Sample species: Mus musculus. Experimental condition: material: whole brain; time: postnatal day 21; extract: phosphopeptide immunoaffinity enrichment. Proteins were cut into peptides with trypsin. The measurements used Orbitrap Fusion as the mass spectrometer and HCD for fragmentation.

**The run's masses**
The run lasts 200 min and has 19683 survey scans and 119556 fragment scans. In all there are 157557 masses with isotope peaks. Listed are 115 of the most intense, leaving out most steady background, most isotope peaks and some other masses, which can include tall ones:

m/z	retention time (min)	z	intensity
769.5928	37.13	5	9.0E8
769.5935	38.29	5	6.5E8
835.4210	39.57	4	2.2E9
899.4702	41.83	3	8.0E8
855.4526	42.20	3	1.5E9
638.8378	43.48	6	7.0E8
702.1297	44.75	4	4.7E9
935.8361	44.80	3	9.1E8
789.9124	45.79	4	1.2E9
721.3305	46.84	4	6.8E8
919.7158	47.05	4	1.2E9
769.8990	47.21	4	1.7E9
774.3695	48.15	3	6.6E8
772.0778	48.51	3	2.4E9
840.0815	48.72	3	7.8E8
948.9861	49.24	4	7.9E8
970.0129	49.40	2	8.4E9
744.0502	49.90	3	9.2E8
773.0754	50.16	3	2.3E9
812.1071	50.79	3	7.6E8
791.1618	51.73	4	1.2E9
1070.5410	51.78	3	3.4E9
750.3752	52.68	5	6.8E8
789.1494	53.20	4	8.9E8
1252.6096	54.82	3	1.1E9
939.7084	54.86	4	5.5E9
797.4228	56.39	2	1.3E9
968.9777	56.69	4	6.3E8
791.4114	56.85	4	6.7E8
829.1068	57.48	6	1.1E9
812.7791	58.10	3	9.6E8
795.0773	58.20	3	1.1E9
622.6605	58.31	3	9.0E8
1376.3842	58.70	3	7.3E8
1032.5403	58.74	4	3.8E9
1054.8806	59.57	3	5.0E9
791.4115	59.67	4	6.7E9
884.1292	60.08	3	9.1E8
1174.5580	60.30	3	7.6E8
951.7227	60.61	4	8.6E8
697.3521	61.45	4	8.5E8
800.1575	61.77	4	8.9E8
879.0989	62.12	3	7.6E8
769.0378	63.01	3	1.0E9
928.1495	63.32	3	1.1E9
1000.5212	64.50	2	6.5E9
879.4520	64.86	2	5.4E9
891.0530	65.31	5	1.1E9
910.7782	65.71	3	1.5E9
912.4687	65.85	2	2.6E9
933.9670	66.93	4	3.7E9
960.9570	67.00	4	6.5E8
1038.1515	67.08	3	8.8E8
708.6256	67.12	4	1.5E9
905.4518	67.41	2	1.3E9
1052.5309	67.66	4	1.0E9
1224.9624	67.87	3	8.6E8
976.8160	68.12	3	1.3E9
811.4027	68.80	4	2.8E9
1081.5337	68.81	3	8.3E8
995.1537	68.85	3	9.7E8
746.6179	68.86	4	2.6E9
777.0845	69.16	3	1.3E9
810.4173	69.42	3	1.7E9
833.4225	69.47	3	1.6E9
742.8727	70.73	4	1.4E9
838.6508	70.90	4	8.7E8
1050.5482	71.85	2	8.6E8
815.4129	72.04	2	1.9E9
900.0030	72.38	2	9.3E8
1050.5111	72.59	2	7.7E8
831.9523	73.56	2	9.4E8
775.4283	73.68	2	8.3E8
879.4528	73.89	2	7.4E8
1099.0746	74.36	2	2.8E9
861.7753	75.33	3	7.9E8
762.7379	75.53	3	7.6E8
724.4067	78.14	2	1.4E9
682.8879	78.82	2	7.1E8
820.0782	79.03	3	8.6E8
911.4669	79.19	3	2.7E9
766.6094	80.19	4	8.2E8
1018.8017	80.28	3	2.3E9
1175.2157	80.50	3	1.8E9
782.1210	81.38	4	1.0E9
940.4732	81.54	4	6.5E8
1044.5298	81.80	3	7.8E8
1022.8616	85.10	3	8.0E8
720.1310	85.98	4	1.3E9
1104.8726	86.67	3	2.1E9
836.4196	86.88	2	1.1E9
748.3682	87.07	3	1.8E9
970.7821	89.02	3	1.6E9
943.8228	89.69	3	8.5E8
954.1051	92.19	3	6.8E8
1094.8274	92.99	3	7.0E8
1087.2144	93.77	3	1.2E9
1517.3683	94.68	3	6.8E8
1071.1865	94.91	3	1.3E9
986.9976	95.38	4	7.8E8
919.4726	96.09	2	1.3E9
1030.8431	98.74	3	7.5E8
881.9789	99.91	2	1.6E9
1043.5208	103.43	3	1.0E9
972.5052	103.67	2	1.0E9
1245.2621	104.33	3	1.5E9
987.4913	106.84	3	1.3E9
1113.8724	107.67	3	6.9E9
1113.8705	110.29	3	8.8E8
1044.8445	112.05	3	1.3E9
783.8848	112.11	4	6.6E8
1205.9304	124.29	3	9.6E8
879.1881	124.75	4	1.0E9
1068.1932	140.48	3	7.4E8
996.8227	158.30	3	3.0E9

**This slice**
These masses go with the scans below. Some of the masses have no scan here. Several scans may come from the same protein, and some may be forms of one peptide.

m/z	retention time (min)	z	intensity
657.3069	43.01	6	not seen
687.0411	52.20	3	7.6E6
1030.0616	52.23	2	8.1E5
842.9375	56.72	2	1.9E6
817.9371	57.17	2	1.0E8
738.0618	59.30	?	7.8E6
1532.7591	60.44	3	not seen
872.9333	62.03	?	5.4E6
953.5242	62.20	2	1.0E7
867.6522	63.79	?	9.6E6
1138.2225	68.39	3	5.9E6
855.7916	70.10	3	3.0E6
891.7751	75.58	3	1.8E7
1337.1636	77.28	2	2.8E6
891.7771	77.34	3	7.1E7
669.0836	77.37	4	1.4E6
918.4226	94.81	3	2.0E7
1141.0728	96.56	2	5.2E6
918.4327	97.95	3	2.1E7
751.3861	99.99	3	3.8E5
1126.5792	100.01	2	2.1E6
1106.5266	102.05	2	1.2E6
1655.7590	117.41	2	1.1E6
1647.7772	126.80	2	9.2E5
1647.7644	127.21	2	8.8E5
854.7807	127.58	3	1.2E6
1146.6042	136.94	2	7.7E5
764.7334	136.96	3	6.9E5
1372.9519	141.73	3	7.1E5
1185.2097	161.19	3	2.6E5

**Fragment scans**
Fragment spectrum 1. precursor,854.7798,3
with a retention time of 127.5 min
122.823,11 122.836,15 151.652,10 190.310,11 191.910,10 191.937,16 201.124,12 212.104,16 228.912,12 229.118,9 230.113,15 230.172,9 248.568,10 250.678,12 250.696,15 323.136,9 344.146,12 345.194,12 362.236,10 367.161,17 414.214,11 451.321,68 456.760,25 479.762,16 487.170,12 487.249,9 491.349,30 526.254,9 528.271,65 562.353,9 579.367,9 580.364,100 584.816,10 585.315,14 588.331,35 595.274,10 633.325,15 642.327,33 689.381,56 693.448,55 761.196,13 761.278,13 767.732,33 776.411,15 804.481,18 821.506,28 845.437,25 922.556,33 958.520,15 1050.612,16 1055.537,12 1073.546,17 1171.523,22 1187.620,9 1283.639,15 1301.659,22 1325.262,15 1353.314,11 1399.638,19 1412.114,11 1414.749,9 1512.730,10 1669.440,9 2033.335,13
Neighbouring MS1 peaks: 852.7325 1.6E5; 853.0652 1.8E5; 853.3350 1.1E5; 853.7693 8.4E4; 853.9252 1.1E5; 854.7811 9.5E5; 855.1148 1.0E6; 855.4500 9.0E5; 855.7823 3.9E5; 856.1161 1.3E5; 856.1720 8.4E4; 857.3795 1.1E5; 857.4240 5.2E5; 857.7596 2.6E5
Sequences that fit:
1. (+304.21)-GPETSS(+79.97)LDLDIQTQLEK(+304.21) - 98%
Source protein: Isoform 3 of PEX5-related protein (Pex5l, Q8C437-3) (or a close relative)
Fragment ions: 201.124 is internal LD-CO, 212.104 is internal QT-H2O, 229.118 is internal LD, 230.113 is internal QT, 344.146 is internal DLD, 362.236 is b1, 451.321 is y1, 562.353 is y2-H2O, 580.364 is y2, 588.331 is b3, 689.381 is b4, 693.448 is y3, 776.411 is b5, 804.481 is y4-NH3, 821.506 is y4, 845.437 is b6-H3PO4, 922.556 is y5, 958.520 is b7-H3PO4, 1050.612 is y6, 1073.546 is b8-H3PO4, 1171.523 is b8, 1301.659 is b10-H3PO4, 1399.638 is b10, 1414.749 is b11-H3PO4, 1512.730 is b11

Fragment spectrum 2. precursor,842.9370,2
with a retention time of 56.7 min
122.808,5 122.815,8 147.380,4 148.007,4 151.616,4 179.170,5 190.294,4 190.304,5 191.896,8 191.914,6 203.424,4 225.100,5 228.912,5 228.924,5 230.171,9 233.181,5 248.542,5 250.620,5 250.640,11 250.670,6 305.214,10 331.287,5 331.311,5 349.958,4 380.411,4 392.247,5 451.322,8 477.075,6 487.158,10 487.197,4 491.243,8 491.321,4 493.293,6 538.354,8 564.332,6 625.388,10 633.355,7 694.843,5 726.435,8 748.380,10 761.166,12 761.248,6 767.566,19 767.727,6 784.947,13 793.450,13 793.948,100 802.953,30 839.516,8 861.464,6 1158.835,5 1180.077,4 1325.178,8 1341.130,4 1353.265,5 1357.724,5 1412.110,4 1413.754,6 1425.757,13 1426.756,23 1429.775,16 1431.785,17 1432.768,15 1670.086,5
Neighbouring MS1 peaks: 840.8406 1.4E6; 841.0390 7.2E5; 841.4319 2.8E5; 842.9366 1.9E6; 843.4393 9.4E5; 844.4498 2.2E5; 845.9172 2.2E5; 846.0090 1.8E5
Sequences that fit:
1. (+304.21)-STAS(+79.97)DLTSSK(+304.21) - 99%
Source protein: Pleckstrin homology domain-containing family M member 2 (Plekhm2, Q80TQ5)
Fragment ions: 305.214 is whole tag, 392.247 is b1, 451.322 is y1, 493.293 is b2, 538.354 is y2, 564.332 is b3, 625.388 is y3, 633.355 is b4-H3PO4, 726.435 is y4, 748.380 is b5-H3PO4, 793.948 is prec-H3PO4 2+, 839.516 is y5, 861.464 is b6-H3PO4

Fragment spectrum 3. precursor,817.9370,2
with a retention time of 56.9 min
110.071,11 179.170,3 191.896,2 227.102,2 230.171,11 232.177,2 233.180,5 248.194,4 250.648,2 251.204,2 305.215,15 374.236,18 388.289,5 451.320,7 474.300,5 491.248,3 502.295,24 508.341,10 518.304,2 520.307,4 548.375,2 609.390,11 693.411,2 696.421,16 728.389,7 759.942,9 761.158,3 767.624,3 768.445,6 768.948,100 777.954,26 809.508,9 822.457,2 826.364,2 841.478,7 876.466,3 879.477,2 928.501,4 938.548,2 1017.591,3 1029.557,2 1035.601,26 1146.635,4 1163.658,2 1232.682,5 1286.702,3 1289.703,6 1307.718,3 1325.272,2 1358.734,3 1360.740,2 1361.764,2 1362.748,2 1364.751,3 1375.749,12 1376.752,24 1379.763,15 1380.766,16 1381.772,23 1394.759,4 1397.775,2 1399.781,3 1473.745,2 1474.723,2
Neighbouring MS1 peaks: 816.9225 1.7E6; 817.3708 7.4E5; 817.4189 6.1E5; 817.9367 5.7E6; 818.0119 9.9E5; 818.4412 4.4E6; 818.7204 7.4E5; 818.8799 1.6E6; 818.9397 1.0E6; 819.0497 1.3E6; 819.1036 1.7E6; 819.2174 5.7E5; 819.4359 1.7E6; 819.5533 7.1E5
Sequences that fit:
1. (+304.21)-S(+79.97)QPELSTGK(+304.21) - 99%
Source protein: Isoform 3 of PEX5-related protein (Pex5l, Q8C437-3) (or a close relative)
Fragment ions: 227.102 is internal PE, 305.215 is whole tag, 451.320 is y1, 502.295 is b2-H3PO4, 508.341 is y2, 518.304 is y7 2+, 609.390 is y3, 696.421 is y4, 728.389 is b4-H3PO4, 768.948 is prec-H3PO4 2+, 809.508 is y5, 826.364 is b4, 841.478 is b5-H3PO4, 928.501 is b6-H3PO4, 938.548 is y6, 1017.591 is y7-H2O, 1029.557 is b7-H3PO4, 1035.601 is y7, 1146.635 is y8-NH3, 1163.658 is y8

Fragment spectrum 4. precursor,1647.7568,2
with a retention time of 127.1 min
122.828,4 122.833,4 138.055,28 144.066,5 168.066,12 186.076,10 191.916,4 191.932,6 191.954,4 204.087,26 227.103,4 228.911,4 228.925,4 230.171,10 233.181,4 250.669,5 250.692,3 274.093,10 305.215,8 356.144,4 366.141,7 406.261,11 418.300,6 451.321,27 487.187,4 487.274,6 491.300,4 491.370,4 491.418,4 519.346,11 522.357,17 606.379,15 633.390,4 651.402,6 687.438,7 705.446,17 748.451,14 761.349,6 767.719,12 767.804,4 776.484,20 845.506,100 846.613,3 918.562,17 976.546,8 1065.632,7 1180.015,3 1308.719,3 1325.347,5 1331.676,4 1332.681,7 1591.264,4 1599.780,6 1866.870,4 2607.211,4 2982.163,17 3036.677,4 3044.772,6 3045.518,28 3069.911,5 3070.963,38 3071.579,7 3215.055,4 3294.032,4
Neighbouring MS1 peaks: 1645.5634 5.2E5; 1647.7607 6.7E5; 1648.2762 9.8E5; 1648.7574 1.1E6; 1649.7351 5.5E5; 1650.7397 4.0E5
Sequences that fit:
1. (+304.21)-TLSVAAAFNEDEDS(+79.97)EPEEMPPEAK(+304.21) - 99%
Source protein: PEST proteolytic signal-containing nuclear protein (Pcnp, Q6P8I4)
Fragment ions: 227.103 is internal EP, 305.215 is whole tag, 356.144 is internal EPE, 406.261 is b1, 451.321 is y1, 487.187 is internal PEEM, 519.346 is b2, 522.357 is y2, 606.379 is b3, 633.390 is y3-H2O, 651.402 is y3, 687.438 is b4-H2O, 705.446 is b4, 748.451 is y4, 776.484 is b5, 845.506 is y5, 918.562 is b7, 976.546 is y6, 1065.632 is b8, 1308.719 is b10, 1331.676 is y9

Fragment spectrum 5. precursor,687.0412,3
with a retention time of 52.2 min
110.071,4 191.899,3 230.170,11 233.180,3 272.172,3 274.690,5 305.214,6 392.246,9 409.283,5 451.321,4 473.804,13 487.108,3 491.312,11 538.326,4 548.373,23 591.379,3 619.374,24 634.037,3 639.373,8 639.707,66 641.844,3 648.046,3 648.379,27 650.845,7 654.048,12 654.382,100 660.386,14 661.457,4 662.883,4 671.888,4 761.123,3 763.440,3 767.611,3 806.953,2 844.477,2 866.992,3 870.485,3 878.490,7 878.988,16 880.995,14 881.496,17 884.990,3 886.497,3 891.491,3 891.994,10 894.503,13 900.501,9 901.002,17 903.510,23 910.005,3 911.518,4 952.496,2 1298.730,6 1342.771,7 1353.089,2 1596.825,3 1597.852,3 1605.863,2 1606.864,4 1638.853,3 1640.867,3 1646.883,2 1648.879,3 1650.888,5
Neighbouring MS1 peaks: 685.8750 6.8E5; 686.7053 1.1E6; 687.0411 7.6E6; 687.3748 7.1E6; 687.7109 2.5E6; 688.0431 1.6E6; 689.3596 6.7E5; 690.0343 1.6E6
Sequences that fit:
1. (+304.21)-SVQPTS(+79.97)EERIPK(+304.21) - 55%
2. (+304.21)-SVQPT(+79.97)SEERIPK(+304.21) - 40%
Source protein: Septin-9 (Septin9, Q80UG5)
Fragment ions for the first candidate: 274.690 is y2 2+, 305.214 is whole tag, 392.246 is b1, 409.283 is y4 2+, 451.321 is y1, 473.804 is y5 2+, 491.312 is b2, 538.326 is y6 2+, 548.373 is y2, 591.379 is a3, 619.374 is b3, 650.845 is b9-H3PO4 2+, 654.382 is prec-H3PO4 3+, 661.457 is y3, 671.888 is y9-H3PO4 2+, 886.497 is b6-H3PO4, 1342.771 is y9-H3PO4

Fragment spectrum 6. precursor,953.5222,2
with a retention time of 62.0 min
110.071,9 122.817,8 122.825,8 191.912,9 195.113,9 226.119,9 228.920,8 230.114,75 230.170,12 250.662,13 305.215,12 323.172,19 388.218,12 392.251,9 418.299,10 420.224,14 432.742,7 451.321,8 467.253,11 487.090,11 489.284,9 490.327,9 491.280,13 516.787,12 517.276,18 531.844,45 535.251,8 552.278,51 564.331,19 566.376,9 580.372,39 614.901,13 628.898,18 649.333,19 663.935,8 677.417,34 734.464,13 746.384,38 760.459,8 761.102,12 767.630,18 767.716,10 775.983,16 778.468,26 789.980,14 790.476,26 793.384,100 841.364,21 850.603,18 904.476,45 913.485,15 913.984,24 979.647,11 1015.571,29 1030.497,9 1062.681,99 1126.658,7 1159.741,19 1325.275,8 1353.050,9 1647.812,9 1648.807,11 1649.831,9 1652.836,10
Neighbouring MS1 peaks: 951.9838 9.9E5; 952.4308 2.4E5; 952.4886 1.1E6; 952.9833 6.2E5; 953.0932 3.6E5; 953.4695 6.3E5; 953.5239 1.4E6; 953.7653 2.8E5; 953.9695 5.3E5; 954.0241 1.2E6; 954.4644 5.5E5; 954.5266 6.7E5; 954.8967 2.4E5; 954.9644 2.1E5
Sequences that fit:
1. (+304.21)-LK(+304.21)ET(+79.97)PPPPQPN - 99%
Source protein: Ras-related protein Rab-3C (Rab3c, P62823)
Fragment ions: 230.114 is y2, 305.215 is whole tag, 323.172 is internal PPQ, 418.299 is b1, 420.224 is internal PPPQ, 517.276 is internal PPPPQ, 535.251 is y5-NH3, 552.278 is y5, 580.372 is b5-H3PO4 2+, 628.898 is b6-H3PO4 2+, 649.333 is y6, 746.384 is y7, 789.980 is b9-H3PO4 2+, 850.603 is b2, 979.647 is b3, 1062.681 is b4-H3PO4, 1159.741 is b5-H3PO4

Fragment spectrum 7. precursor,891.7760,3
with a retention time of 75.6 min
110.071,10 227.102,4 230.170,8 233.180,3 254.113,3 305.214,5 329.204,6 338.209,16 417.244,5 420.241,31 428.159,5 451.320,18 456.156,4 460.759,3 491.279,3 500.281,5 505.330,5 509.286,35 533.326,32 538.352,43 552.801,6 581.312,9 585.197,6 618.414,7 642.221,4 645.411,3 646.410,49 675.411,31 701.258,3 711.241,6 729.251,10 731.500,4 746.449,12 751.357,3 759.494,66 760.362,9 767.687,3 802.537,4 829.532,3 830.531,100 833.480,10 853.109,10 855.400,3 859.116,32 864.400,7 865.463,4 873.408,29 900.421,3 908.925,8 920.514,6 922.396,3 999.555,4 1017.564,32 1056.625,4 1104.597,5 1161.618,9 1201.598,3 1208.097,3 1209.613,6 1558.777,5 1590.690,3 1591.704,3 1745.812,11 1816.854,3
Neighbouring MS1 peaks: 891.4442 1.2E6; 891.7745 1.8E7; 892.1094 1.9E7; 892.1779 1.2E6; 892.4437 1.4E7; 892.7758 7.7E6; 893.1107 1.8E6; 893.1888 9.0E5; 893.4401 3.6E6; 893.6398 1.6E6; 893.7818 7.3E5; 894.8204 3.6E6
Sequences that fit:
1. (+304.21)-DIILAPES(+79.97)C(+57.02)EGSPSSAHSK(+304.21) - 99%
Source protein: Lethal(2) giant larvae protein homolog 1 (Llgl1, Q80Y17)
Fragment ions: 110.071 is Imm-H, 227.102 is internal PE, 305.214 is whole tag, 329.204 is y3-H2O 2+, 338.209 is y3 2+, 417.244 is y5 2+, 420.241 is b1, 451.320 is y1, 460.759 is y6 2+, 500.281 is y7-H2O 2+, 505.330 is a2, 509.286 is y7 2+, 533.326 is b2, 538.352 is y2, 552.801 is y8 2+, 581.312 is y9 2+, 618.414 is a3, 646.410 is b3, 675.411 is y3, 731.500 is a4, 746.449 is y4, 759.494 is b4, 760.362 is y12-H3PO4 2+, 802.537 is a5, 830.531 is b5, 833.480 is y5, 859.116 is prec-H3PO4 3+, 873.408 is y14-H3PO4 2+, 908.925 is y15-H3PO4 2+, 920.514 is y6, 922.396 is y14 2+, 999.555 is y7-H2O, 1017.564 is y7, 1056.625 is b7, 1104.597 is y8, 1161.618 is y9, 1558.777 is b12-H3PO4, 1745.812 is y14-H3PO4, 1816.854 is y15-H3PO4

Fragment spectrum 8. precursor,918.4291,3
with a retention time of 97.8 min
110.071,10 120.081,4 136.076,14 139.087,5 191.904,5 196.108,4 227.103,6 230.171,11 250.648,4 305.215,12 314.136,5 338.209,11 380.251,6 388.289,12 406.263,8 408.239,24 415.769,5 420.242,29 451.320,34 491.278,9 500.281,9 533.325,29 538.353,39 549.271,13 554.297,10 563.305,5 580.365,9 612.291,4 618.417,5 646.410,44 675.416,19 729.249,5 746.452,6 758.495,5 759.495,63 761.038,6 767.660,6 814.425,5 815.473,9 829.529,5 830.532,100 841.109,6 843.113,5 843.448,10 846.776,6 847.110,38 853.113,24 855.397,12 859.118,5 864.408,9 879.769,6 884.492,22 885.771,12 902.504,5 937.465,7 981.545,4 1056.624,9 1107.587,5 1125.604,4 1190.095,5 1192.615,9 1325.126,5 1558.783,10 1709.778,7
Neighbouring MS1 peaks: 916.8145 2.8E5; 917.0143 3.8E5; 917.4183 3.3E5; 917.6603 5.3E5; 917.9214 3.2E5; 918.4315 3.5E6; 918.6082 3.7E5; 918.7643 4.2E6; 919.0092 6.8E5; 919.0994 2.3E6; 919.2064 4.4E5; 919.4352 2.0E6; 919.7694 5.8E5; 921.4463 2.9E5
Compared with scan 7, the neutral mass is about 79.96 Da heavier. Shared peaks include that scan's b4, b5, b7, y1, y2, y3, y3 2+ and y4. Moved by the same mass, divided by the ion's charge: scan 7's y7 2+ to 549.271.
Sequences that fit:
1. (+304.21)-DIILAPESC(+57.02)EGS(+79.97)PSS(+79.97)AHSK(+304.21) - 95%
Source protein: Lethal(2) giant larvae protein homolog 1 (Llgl1, Q80Y17)
Fragment ions: 110.071 is Imm-H, 227.103 is internal PE, 305.215 is whole tag, 314.136 is internal PES, 338.209 is y3 2+, 408.239 is y5-H3PO4 2+, 420.242 is b1, 451.320 is y1, 500.281 is y7-H3PO4 2+, 533.325 is b2, 538.353 is y2, 549.271 is y7 2+, 612.291 is y9-H3PO4 2+, 618.417 is a3, 646.410 is b3, 675.416 is y3, 746.452 is y4, 759.495 is b4, 815.473 is y5-H3PO4, 830.532 is b5, 885.771 is prec-H3PO4 3+, 902.504 is y6-H3PO4, 1056.624 is b7, 1558.783 is b12-H3PO4

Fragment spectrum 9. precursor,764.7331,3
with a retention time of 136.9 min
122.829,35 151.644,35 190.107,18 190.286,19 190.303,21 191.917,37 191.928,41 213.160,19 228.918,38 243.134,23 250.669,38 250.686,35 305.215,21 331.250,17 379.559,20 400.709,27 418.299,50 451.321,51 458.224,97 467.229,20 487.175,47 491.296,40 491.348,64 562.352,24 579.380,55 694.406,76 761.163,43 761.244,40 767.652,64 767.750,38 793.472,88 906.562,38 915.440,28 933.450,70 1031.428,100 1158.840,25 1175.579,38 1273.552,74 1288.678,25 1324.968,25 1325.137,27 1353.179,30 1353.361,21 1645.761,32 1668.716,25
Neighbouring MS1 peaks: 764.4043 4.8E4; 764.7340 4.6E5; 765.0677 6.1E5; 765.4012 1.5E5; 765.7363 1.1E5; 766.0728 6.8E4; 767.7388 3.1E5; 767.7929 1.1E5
Sequences that fit:
1. (+304.21)-LSS(+79.97)DEDLEIIVDQK(+304.21) - 70%
2. (+304.21)-LS(+79.97)SDEDLEIIVDQK(+304.21) - 30%
Source protein: Isoform 3 of PEX5-related protein (Pex5l, Q8C437-3) (or a close relative)
Fragment ions for the first candidate: 305.215 is whole tag, 418.299 is b1, 451.321 is y1, 562.352 is y2-NH3, 579.380 is y2, 694.406 is y3, 793.472 is y4, 906.562 is y5, 933.450 is b6-H3PO4, 1031.428 is b6, 1175.579 is b8-H3PO4, 1273.552 is b8

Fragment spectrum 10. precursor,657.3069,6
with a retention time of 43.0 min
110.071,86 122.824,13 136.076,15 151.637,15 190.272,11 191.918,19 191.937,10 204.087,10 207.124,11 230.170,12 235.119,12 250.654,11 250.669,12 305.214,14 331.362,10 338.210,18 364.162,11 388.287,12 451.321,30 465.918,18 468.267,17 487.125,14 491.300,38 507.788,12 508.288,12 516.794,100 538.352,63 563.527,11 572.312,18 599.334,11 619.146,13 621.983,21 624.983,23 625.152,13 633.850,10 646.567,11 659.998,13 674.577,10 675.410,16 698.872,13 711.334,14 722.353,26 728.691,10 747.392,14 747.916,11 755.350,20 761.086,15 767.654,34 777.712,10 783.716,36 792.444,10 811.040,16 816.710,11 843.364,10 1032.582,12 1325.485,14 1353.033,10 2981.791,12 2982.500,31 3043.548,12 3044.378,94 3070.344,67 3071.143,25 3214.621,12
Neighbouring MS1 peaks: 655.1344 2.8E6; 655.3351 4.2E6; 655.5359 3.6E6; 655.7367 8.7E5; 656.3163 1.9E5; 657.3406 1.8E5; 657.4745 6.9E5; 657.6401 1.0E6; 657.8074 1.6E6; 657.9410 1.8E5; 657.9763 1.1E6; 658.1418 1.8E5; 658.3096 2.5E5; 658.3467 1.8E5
Sequences that fit: none found

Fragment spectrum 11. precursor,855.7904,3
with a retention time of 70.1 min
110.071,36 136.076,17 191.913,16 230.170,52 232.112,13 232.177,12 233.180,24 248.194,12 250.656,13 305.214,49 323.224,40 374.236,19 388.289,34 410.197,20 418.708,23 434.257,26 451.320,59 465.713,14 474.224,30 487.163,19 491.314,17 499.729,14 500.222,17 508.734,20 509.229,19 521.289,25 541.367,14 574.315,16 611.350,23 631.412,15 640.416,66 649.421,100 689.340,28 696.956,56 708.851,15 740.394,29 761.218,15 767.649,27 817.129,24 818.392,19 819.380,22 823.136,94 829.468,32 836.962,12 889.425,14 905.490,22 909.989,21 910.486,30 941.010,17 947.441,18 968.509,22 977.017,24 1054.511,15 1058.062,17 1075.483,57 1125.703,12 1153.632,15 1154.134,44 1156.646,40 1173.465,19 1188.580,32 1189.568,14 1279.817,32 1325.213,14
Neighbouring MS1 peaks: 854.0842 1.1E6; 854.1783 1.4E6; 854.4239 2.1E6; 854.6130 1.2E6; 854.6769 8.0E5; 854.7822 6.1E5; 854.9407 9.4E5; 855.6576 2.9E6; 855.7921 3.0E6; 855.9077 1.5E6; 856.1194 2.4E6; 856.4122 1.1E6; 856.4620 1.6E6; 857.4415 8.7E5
Sequences that fit:
1. (+304.21)-S(+79.97)AEDEAADLPTK(+304.21)PTK(+304.21) - 99%
Source protein: PEST proteolytic signal-containing nuclear protein (Pcnp, Q6P8I4)
Fragment ions: 305.214 is whole tag, 451.320 is y1, 541.367 is y4 2+, 574.315 is b3-H3PO4, 631.412 is y3-H2O, 640.416 is y6 2+, 649.421 is y3, 689.340 is b4-H3PO4, 696.956 is y7 2+, 818.392 is b5-H3PO4, 823.136 is prec-H3PO4 3+, 889.425 is b6-H3PO4, 909.989 is b12-H3PO4 2+, 910.486 is b12-H3PO4 2+ isotope, 1075.483 is b8-H3PO4, 1173.465 is b8, 1188.580 is b9-H3PO4, 1279.817 is y6

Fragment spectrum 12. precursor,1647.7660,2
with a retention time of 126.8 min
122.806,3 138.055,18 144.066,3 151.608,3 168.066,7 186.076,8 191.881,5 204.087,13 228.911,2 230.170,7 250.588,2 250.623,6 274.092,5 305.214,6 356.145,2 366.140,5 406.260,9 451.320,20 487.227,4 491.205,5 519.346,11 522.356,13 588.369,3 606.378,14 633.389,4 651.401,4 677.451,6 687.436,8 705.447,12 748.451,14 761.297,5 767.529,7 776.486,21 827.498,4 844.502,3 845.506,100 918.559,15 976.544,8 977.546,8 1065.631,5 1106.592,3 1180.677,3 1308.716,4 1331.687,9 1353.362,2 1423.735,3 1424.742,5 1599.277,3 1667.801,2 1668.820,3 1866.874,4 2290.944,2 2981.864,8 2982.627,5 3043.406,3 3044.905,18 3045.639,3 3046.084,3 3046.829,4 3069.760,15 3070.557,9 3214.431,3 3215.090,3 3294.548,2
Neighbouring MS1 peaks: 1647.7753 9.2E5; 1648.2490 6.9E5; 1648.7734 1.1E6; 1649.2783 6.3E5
The same precursor as scan 4 and at about the same time. The peaks in common include scan 4's b10, y1, y2, y3, y4, y5, y6 and y9.
Sequences that fit:
1. (+304.21)-TLSVAAAFNEDEDS(+79.97)EPEEMPPEAK(+304.21) - 99%
Source protein: PEST proteolytic signal-containing nuclear protein (Pcnp, Q6P8I4)
Fragment ions: 305.214 is whole tag, 356.145 is internal EPE, 406.260 is b1, 451.320 is y1, 519.346 is b2, 522.356 is y2, 588.369 is b3-H2O, 606.378 is b3, 633.389 is y3-H2O, 651.401 is y3, 677.451 is a4, 687.436 is b4-H2O, 705.447 is b4, 748.451 is y4, 776.486 is b5, 827.498 is y5-H2O, 845.506 is y5, 918.559 is b7, 976.544 is y6, 977.546 is y6 isotope, 1065.631 is b8, 1308.716 is b10, 1331.687 is y9, 1423.735 is b11, 1424.742 is b11 isotope, 1667.801 is b13, 3294.548 is prec

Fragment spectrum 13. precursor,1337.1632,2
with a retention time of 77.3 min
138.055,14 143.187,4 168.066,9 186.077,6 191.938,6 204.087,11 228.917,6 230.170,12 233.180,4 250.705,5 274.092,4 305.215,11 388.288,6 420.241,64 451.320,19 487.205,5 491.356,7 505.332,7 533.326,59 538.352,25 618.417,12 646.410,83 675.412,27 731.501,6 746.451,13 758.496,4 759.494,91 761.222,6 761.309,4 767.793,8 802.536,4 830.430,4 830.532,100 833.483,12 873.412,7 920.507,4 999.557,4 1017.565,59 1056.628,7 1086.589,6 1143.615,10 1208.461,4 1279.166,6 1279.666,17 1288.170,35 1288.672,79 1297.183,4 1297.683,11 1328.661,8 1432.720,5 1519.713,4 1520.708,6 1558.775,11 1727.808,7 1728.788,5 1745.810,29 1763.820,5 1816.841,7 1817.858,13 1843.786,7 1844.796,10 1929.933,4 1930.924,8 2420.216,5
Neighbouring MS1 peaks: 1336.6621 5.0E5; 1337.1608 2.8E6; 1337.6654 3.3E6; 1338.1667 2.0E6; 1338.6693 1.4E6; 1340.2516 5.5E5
Same neutral mass as scan 7, at another charge, but 2 min later. A modification may sit on another residue here, which would move the fragments between the two sites. Recurring here: that scan's b7, y1, y2, y3, y4, y5, y6 and y7.
Sequences that fit:
1. (+304.21)-DIILAPESC(+57.02)EGS(+79.97)PSSAHSK(+304.21) - 99%
Source protein: Lethal(2) giant larvae protein homolog 1 (Llgl1, Q80Y17)
Fragment ions: 305.215 is whole tag, 420.241 is b1, 451.320 is y1, 505.332 is a2, 533.326 is b2, 538.352 is y2, 618.417 is a3, 646.410 is b3, 675.412 is y3, 731.501 is a4, 746.451 is y4, 759.494 is b4, 802.536 is a5, 830.532 is b5, 833.483 is y5, 873.412 is y14-H3PO4 2+, 920.507 is y6, 999.557 is y7-H2O, 1017.565 is y7, 1056.628 is b7, 1086.589 is y8-H3PO4, 1143.615 is y9-H3PO4, 1288.170 is prec-H3PO4 2+, 1288.672 is prec-H3PO4 2+ isotope, 1432.720 is b10, 1519.713 is y12-H3PO4, 1520.708 is y12-H3PO4 isotope, 1558.775 is b12-H3PO4, 1745.810 is y14-H3PO4, 1816.841 is y15-H3PO4, 1817.858 is y15-H3PO4 isotope, 1843.786 is y14, 1844.796 is y14 isotope, 1929.933 is y16-H3PO4, 1930.924 is y16-H3PO4 isotope

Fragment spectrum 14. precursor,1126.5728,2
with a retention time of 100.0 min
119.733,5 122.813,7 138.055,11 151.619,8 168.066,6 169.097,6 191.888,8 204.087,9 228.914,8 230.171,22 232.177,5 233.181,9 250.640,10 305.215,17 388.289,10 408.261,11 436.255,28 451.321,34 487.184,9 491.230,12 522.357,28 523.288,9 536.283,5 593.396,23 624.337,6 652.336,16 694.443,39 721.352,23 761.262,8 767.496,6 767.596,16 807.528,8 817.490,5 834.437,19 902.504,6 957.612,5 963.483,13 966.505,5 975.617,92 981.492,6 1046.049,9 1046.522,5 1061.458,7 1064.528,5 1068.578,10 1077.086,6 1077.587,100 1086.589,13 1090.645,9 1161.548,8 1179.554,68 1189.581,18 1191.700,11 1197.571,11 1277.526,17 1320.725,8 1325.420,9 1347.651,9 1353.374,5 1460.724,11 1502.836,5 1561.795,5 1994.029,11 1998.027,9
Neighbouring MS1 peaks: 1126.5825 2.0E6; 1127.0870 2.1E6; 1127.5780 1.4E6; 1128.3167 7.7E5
Sequences that fit:
1. (+304.21)-MSES(+79.97)LETDPAITAAK(+304.21) - 99%
Source protein: Ras-related protein Rab-3C (Rab3c, P62823)
Fragment ions: 169.097 is internal PA, 305.215 is whole tag, 408.261 is a1, 436.255 is b1, 451.321 is y1, 522.357 is y2, 523.288 is b2, 593.396 is y3, 624.337 is a3, 652.336 is b3, 694.443 is y4, 721.352 is b4-H3PO4, 807.528 is y5, 834.437 is b5-H3PO4, 957.612 is y7-H2O, 963.483 is b6-H3PO4, 975.617 is y7, 1061.458 is b6, 1064.528 is b7-H3PO4, 1077.587 is prec-H3PO4 2+, 1090.645 is y8, 1179.554 is b8-H3PO4, 1191.700 is y9, 1277.526 is b8, 1320.725 is y10, 1347.651 is b10-H3PO4, 1460.724 is b11-H3PO4, 1502.836 is y12-H3PO4

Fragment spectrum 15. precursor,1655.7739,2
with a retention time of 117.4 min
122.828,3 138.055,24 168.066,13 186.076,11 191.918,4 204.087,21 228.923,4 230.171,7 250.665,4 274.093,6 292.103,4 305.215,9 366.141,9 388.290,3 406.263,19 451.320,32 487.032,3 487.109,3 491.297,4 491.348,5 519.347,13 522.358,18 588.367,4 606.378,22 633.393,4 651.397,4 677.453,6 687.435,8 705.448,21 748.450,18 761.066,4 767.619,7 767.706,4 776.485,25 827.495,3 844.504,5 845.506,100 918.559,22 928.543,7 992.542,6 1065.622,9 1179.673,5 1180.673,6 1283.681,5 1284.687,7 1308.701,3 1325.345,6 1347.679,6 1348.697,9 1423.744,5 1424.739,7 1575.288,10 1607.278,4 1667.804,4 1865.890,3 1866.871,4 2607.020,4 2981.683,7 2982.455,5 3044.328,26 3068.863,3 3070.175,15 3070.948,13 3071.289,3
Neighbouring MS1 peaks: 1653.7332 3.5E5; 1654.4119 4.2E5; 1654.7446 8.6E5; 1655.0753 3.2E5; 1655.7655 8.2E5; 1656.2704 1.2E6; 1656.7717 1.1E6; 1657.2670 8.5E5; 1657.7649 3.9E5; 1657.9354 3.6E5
Relative to scan 12, the neutral mass is about 16.02 Da heavier. Recurring here: that scan's b10, b11, b13, y1, y2, y3, y4 and y5. Moved by the same mass: that scan's y6 to 992.542, y9 to 1347.679.
Sequences that fit:
1. (+304.21)-TLSVAAAFNEDEDS(+79.97)EPEEM(+15.99)PPEAK(+304.21) - 99%
Source protein: PEST proteolytic signal-containing nuclear protein (Pcnp, Q6P8I4)
Fragment ions: 305.215 is whole tag, 406.263 is b1, 451.320 is y1, 491.348 is a2, 519.347 is b2, 522.358 is y2, 588.367 is b3-H2O, 606.378 is b3, 633.393 is y3-H2O, 651.397 is y3, 677.453 is a4, 687.435 is b4-H2O, 705.448 is b4, 748.450 is y4, 776.485 is b5, 827.495 is y5-H2O, 845.506 is y5, 918.559 is b7, 928.543 is y6-CH4SO, 992.542 is y6, 1065.622 is b8, 1179.673 is b9, 1180.673 is b9 isotope, 1283.681 is y9-CH4SO, 1284.687 is y9-CH4SO isotope, 1308.701 is b10, 1347.679 is y9, 1423.744 is b11, 1424.739 is b11 isotope, 1667.804 is b13, 1865.890 is b15-H3PO4

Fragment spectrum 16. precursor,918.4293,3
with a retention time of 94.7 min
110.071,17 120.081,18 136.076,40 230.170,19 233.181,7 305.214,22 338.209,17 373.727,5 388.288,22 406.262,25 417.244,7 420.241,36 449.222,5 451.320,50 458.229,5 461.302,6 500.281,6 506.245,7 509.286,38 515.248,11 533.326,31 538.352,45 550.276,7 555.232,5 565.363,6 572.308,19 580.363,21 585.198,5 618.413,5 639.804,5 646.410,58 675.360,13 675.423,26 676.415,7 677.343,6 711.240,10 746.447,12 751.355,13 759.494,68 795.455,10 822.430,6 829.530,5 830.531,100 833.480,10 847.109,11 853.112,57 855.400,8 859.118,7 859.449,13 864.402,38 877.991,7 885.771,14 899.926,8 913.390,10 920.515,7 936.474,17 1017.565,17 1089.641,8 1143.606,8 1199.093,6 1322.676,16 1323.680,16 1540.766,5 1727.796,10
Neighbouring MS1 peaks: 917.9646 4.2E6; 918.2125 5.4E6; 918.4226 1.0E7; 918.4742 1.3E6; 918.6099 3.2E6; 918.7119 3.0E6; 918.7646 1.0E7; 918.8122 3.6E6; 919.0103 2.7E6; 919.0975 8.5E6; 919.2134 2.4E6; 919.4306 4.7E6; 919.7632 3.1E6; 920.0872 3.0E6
The same precursor as scan 8, but 3 min earlier. A modification may sit on another residue here, which would move the fragments between the two sites. Shared peaks include scan 8's b2, b3, b4, b5, y1, y2, y3 2+ and y4.
Sequences that fit:
1. (+304.21)-DIILAPES(+79.97)C(+57.02)EGS(+79.97)PSSAHSK(+304.21) - 99%
Source protein: Lethal(2) giant larvae protein homolog 1 (Llgl1, Q80Y17)
Fragment ions: 110.071 is Imm-H, 305.214 is whole tag, 338.209 is y3 2+, 373.727 is y4 2+, 417.244 is y5 2+, 420.241 is b1, 451.320 is y1, 500.281 is y7-H2O 2+, 509.286 is y7 2+, 533.326 is b2, 538.352 is y2, 572.308 is y9-H3PO4 2+, 618.413 is a3, 646.410 is b3, 746.447 is y4, 759.494 is b4, 830.531 is b5, 833.480 is y5, 885.771 is prec-H3PO4 3+, 913.390 is y14-H3PO4 2+, 920.515 is y6, 1017.565 is y7, 1143.606 is y9-H3PO4

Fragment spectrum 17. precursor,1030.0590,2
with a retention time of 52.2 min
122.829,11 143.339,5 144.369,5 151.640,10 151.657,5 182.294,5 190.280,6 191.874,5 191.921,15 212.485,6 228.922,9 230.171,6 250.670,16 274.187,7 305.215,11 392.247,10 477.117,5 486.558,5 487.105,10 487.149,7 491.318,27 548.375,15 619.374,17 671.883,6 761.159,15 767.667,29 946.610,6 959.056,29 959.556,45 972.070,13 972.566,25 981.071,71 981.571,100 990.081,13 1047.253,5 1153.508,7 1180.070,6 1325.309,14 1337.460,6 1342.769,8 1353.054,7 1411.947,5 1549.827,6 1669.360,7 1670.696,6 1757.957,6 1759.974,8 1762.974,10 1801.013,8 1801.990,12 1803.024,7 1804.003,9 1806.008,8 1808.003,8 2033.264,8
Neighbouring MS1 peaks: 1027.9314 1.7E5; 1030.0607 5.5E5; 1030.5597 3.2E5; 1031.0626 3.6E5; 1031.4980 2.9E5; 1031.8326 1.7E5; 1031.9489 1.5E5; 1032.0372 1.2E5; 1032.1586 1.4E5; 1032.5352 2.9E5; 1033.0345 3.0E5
Sequences that fit:
1. (+304.21)-SVQPTS(+79.97)EERIPK(+304.21) - 50%
2. (+304.21)-SVQPT(+79.97)SEERIPK(+304.21) - 40%
Source protein: Septin-9 (Septin9, Q80UG5)
Fragment ions for the first candidate: 305.215 is whole tag, 392.247 is b1, 491.318 is b2, 548.375 is y2, 619.374 is b3, 671.883 is y9-H3PO4 2+, 946.610 is y5, 981.071 is prec-H3PO4 2+, 981.571 is prec-H3PO4 2+ isotope, 1342.769 is y9-H3PO4

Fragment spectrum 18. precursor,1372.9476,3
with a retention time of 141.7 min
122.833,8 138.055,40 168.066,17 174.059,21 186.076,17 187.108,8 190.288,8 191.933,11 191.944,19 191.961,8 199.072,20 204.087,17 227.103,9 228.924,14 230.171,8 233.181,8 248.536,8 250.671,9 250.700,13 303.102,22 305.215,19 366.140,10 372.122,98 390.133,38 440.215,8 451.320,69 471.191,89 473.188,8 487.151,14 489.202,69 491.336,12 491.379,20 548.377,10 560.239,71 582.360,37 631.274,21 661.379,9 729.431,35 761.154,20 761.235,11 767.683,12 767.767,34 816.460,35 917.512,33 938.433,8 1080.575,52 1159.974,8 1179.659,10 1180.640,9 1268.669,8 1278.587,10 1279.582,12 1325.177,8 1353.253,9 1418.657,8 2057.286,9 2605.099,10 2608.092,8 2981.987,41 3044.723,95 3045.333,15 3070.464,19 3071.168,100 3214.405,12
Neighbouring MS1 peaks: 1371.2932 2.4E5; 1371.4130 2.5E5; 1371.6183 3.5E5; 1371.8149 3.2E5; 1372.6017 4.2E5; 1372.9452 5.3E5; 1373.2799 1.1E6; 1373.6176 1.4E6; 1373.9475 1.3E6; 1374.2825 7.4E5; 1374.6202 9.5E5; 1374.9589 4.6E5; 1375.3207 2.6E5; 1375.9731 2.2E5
Sequences that fit:
1. (+42.01)-MESVAAESS(+79.97)PALENEHFQETPESNNSVYTSFMK(+304.21) - 30%
2. (+42.01)-MESVAAESSPALENEHFQET(+79.97)PESNNSVYTSFMK(+304.21) - 25%
3. (+42.01)-MESVAAESSPALENEHFQETPESNNS(+79.97)VYTSFMK(+304.21) - 10%
4. (+42.01)-MESVAAESSPALENEHFQETPES(+79.97)NNSVYTSFMK(+304.21) - 10%
Source protein: 5'-AMP-activated protein kinase subunit gamma-1 (Prkag1, O54950), if the peptide is right
Fragment ions for the first candidate: 174.059 is b1, 187.108 is internal SV, 227.103 is internal PE, 303.102 is b2, 305.215 is whole tag, 372.122 is b3-H2O, 390.133 is b3, 451.320 is y1, 471.191 is b4-H2O, 489.202 is b4, 560.239 is b5, 582.360 is y2, 631.274 is b6, 729.431 is y3, 816.460 is y4, 917.512 is y5, 1080.575 is y6

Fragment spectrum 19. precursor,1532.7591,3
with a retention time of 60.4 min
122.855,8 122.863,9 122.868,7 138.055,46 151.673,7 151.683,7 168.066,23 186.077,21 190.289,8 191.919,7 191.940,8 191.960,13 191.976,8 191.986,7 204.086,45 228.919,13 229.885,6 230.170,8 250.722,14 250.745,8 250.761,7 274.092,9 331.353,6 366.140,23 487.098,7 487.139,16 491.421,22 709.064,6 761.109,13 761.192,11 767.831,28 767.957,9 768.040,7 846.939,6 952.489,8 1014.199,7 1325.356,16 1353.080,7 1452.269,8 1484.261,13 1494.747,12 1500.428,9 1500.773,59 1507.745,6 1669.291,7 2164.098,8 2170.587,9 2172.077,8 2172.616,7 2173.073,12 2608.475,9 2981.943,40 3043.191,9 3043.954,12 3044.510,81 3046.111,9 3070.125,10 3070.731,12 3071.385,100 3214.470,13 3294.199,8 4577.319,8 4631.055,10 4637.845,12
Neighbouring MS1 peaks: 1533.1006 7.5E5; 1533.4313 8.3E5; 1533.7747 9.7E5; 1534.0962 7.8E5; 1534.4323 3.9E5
Sequences that fit: unknown

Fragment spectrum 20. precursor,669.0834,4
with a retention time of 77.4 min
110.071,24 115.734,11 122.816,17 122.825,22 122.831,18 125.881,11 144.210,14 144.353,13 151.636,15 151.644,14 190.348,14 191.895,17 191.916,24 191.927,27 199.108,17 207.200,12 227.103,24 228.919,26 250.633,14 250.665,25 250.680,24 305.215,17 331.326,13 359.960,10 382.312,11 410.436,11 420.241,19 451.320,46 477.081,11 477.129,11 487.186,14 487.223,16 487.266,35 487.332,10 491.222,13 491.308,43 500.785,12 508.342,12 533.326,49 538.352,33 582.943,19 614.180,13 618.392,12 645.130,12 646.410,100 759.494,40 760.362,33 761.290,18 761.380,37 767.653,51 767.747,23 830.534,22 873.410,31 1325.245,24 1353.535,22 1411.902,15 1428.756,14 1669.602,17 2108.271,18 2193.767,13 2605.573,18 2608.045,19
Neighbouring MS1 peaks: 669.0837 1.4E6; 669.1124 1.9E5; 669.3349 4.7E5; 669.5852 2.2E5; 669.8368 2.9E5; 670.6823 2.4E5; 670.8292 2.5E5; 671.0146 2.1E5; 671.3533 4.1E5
Sequences that fit:
1. (+304.21)-DIILAPESC(+57.02)EGS(+79.97)PSSAHSK(+304.21) - 45%
2. (+304.21)-DIILAPES(+79.97)C(+57.02)EGSPSSAHSK(+304.21) - 15%
3. (+304.21)-DIILAPESC(+57.02)EGSPSS(+79.97)AHSK(+304.21) - 15%
4. (+304.21)-DIILAPESC(+57.02)EGSPS(+79.97)SAHSK(+304.21) - 10%
Source protein: Lethal(2) giant larvae protein homolog 1 (Llgl1, Q80Y17)
Fragment ions for the first candidate: 110.071 is Imm-H, 305.215 is whole tag, 420.241 is b1, 451.320 is y1, 533.326 is b2, 538.352 is y2, 646.410 is b3, 759.494 is b4, 760.362 is y12-H3PO4 2+, 830.534 is b5, 873.410 is y14-H3PO4 2+

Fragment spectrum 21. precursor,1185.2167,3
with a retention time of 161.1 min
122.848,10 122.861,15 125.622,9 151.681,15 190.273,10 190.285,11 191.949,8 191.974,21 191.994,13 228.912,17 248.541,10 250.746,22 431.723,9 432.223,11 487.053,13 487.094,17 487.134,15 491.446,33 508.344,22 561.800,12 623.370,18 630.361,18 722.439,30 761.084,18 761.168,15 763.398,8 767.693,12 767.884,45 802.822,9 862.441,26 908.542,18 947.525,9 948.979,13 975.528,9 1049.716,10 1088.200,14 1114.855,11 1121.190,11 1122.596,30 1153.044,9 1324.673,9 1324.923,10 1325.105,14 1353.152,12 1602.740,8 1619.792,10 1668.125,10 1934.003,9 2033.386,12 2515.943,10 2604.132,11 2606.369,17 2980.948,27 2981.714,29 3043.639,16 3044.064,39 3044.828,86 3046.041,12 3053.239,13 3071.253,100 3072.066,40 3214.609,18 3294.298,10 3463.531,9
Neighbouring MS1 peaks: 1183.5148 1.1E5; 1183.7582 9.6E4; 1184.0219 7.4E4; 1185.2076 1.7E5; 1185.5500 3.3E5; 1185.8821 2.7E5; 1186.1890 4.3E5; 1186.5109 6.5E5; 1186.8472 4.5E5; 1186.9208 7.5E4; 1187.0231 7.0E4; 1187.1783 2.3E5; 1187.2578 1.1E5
Sequences that fit:
1. (+304.21)-DASFHIFPATS(+79.97)TAES(+79.97)S(+79.97)PAANVSVVDGK(+304.21) - 25%
2. (+304.21)-DASFHIFPAT(+79.97)STAES(+79.97)S(+79.97)PAANVSVVDGK(+304.21) - 15%
3. (+304.21)-DASFHIFPATST(+79.97)AES(+79.97)S(+79.97)PAANVSVVDGK(+304.21) - 10%
4. (+304.21)-DASFHIFPAT(+79.97)S(+79.97)TAESS(+79.97)PAANVSVVDGK(+304.21) - 10%
Source protein: Oxysterol-binding protein-related protein 6 (Osbpl6, Q8BXR9), if the peptide is right
Fragment ions for the first candidate: 431.723 is b5 2+, 508.344 is y2, 561.800 is b7 2+, 623.370 is y3, 722.439 is y4, 862.441 is b5, 908.542 is y6, 947.525 is a6, 975.528 is b6, 1122.596 is b7

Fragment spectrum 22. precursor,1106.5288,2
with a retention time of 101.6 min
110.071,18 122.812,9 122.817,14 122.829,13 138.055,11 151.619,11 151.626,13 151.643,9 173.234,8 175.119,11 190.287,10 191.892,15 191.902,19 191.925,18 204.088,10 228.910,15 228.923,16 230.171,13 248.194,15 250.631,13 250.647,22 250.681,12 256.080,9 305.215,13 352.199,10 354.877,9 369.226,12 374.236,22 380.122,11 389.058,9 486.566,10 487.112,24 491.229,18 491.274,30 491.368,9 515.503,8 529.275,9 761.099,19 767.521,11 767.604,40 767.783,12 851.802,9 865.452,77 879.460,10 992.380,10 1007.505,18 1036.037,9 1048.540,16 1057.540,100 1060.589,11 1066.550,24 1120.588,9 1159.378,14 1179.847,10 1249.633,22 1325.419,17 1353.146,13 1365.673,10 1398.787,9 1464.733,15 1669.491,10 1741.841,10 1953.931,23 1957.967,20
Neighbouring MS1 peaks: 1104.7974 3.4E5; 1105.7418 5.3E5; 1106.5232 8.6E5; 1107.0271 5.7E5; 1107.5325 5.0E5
Sequences that fit:
1. (+304.21)-S(+79.97)FEVEEIEPPNSTPPR - 90%
Source protein: Septin-9 (Septin9, Q80UG5)
Fragment ions: 175.119 is y1, 305.215 is whole tag, 352.199 is y3-NH3, 369.226 is y3, 865.452 is y8, 1007.505 is b6-H3PO4, 1057.540 is prec-H3PO4 2+, 1120.588 is b7-H3PO4, 1249.633 is b8-H3PO4, 1365.673 is y12, 1464.733 is y13

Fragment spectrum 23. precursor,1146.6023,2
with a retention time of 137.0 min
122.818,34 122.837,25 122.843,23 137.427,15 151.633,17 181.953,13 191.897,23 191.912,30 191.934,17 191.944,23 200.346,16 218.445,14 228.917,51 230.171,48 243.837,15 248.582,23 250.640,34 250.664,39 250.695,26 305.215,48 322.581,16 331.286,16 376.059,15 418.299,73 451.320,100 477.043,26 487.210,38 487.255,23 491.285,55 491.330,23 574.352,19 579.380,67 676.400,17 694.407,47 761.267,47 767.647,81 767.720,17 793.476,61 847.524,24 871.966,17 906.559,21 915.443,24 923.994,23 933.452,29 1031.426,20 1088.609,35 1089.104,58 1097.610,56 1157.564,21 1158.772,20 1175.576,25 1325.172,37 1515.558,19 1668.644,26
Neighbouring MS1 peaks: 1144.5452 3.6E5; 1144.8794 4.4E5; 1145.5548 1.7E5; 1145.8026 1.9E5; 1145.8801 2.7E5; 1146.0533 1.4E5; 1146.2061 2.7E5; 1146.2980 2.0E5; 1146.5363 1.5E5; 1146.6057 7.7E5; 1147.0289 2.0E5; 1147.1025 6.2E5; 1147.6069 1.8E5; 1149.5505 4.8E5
Sequences that fit:
1. (+304.21)-LSS(+79.97)DEDLEIIVDQK(+304.21) - 85%
2. (+304.21)-LS(+79.97)SDEDLEIIVDQK(+304.21) - 15%
Source protein: Isoform 3 of PEX5-related protein (Pex5l, Q8C437-3) (or a close relative)
Fragment ions for the first candidate: 305.215 is whole tag, 418.299 is b1, 451.320 is y1, 574.352 is b3-H3PO4, 579.380 is y2, 676.400 is y3-H2O, 694.407 is y3, 793.476 is y4, 906.559 is y5, 933.452 is b6-H3PO4, 1031.426 is b6, 1097.610 is prec-H3PO4 2+, 1175.576 is b8-H3PO4

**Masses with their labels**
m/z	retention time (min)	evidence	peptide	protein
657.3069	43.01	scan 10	unknown	-
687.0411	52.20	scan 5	(+304.21)-SVQPTS(+79.97)EERIPK(+304.21) (site uncertain)	Septin9
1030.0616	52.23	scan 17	(+304.21)-SVQPTS(+79.97)EERIPK(+304.21) (site uncertain)	Septin9
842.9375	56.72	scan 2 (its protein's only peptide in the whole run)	(+304.21)-STAS(+79.97)DLTSSK(+304.21)	Plekhm2 (rests on one peptide)
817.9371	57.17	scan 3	(+304.21)-S(+79.97)QPELSTGK(+304.21)	Pex5l (or a close relative)
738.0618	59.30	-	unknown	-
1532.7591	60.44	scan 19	unknown	-
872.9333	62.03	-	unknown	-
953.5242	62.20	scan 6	(+304.21)-LK(+304.21)ET(+79.97)PPPPQPN	Rab3c
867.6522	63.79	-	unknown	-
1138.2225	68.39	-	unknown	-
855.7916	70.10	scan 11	(+304.21)-S(+79.97)AEDEAADLPTK(+304.21)PTK(+304.21)	Pcnp
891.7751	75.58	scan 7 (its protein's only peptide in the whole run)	(+304.21)-DIILAPES(+79.97)C(+57.02)EGSPSSAHSK(+304.21)	Llgl1 (rests on one peptide)
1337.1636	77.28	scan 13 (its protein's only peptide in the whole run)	(+304.21)-DIILAPESC(+57.02)EGS(+79.97)PSSAHSK(+304.21)	Llgl1 (rests on one peptide)
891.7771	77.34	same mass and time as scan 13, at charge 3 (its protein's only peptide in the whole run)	(+304.21)-DIILAPESC(+57.02)EGS(+79.97)PSSAHSK(+304.21)	Llgl1 (rests on one peptide)
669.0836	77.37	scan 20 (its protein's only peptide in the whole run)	(+304.21)-DIILAPESC(+57.02)EGS(+79.97)PSSAHSK(+304.21) (site uncertain)	Llgl1 (rests on one peptide)
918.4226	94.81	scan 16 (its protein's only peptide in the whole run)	(+304.21)-DIILAPES(+79.97)C(+57.02)EGS(+79.97)PSSAHSK(+304.21)	Llgl1 (rests on one peptide)
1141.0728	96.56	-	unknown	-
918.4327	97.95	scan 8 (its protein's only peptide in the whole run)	(+304.21)-DIILAPESC(+57.02)EGS(+79.97)PSS(+79.97)AHSK(+304.21)	Llgl1 (rests on one peptide)
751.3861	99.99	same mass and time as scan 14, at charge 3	(+304.21)-MSES(+79.97)LETDPAITAAK(+304.21)	Rab3c
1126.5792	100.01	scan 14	(+304.21)-MSES(+79.97)LETDPAITAAK(+304.21)	Rab3c
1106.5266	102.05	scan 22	(+304.21)-S(+79.97)FEVEEIEPPNSTPPR	Septin9
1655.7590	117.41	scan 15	(+304.21)-TLSVAAAFNEDEDS(+79.97)EPEEM(+15.99)PPEAK(+304.21)	Pcnp
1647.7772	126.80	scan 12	(+304.21)-TLSVAAAFNEDEDS(+79.97)EPEEMPPEAK(+304.21)	Pcnp
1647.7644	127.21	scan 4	(+304.21)-TLSVAAAFNEDEDS(+79.97)EPEEMPPEAK(+304.21)	Pcnp
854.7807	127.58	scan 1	(+304.21)-GPETSS(+79.97)LDLDIQTQLEK(+304.21)	Pex5l (or a close relative)
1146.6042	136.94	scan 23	(+304.21)-LSS(+79.97)DEDLEIIVDQK(+304.21) (site uncertain)	Pex5l (or a close relative)
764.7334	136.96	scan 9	(+304.21)-LSS(+79.97)DEDLEIIVDQK(+304.21) (site uncertain)	Pex5l (or a close relative)
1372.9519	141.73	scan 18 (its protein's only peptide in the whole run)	(+42.01)-MESVAAESS(+79.97)PALENEHFQETPESNNSVYTSFMK(+304.21) (only a guess)	Prkag1, if the peptide is right (rests on one peptide)
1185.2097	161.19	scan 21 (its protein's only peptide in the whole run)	(+304.21)-DASFHIFPATS(+79.97)TAES(+79.97)S(+79.97)PAANVSVVDGK(+304.21) (only a guess)	Osbpl6, if the peptide is right (rests on one peptide)

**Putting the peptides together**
- Scans 1, 3, 9 and 23: 3 peptides of Isoform 3 of PEX5-related protein (Pex5l, Q8C437-3). These scans cover residues 41-54, 149-165 and 205-213 of its 615 residues. Each could also come from a close relative.
- Scans 4, 11, 12 and 15: 2 peptides of PEST proteolytic signal-containing nuclear protein (Pcnp, Q6P8I4). These scans cover residues 53-67 and 106-129 of its 178 residues.
- Scans 5, 17 and 22: 2 peptides of Septin-9 (Septin9, Q80UG5). These scans cover residues 30-45 and 325-336 of its 583 residues.
- Scans 6 and 14: 2 peptides of Ras-related protein Rab-3C (Rab3c, P62823). These scans cover residues 195-209 and 214-224 of its 227 residues.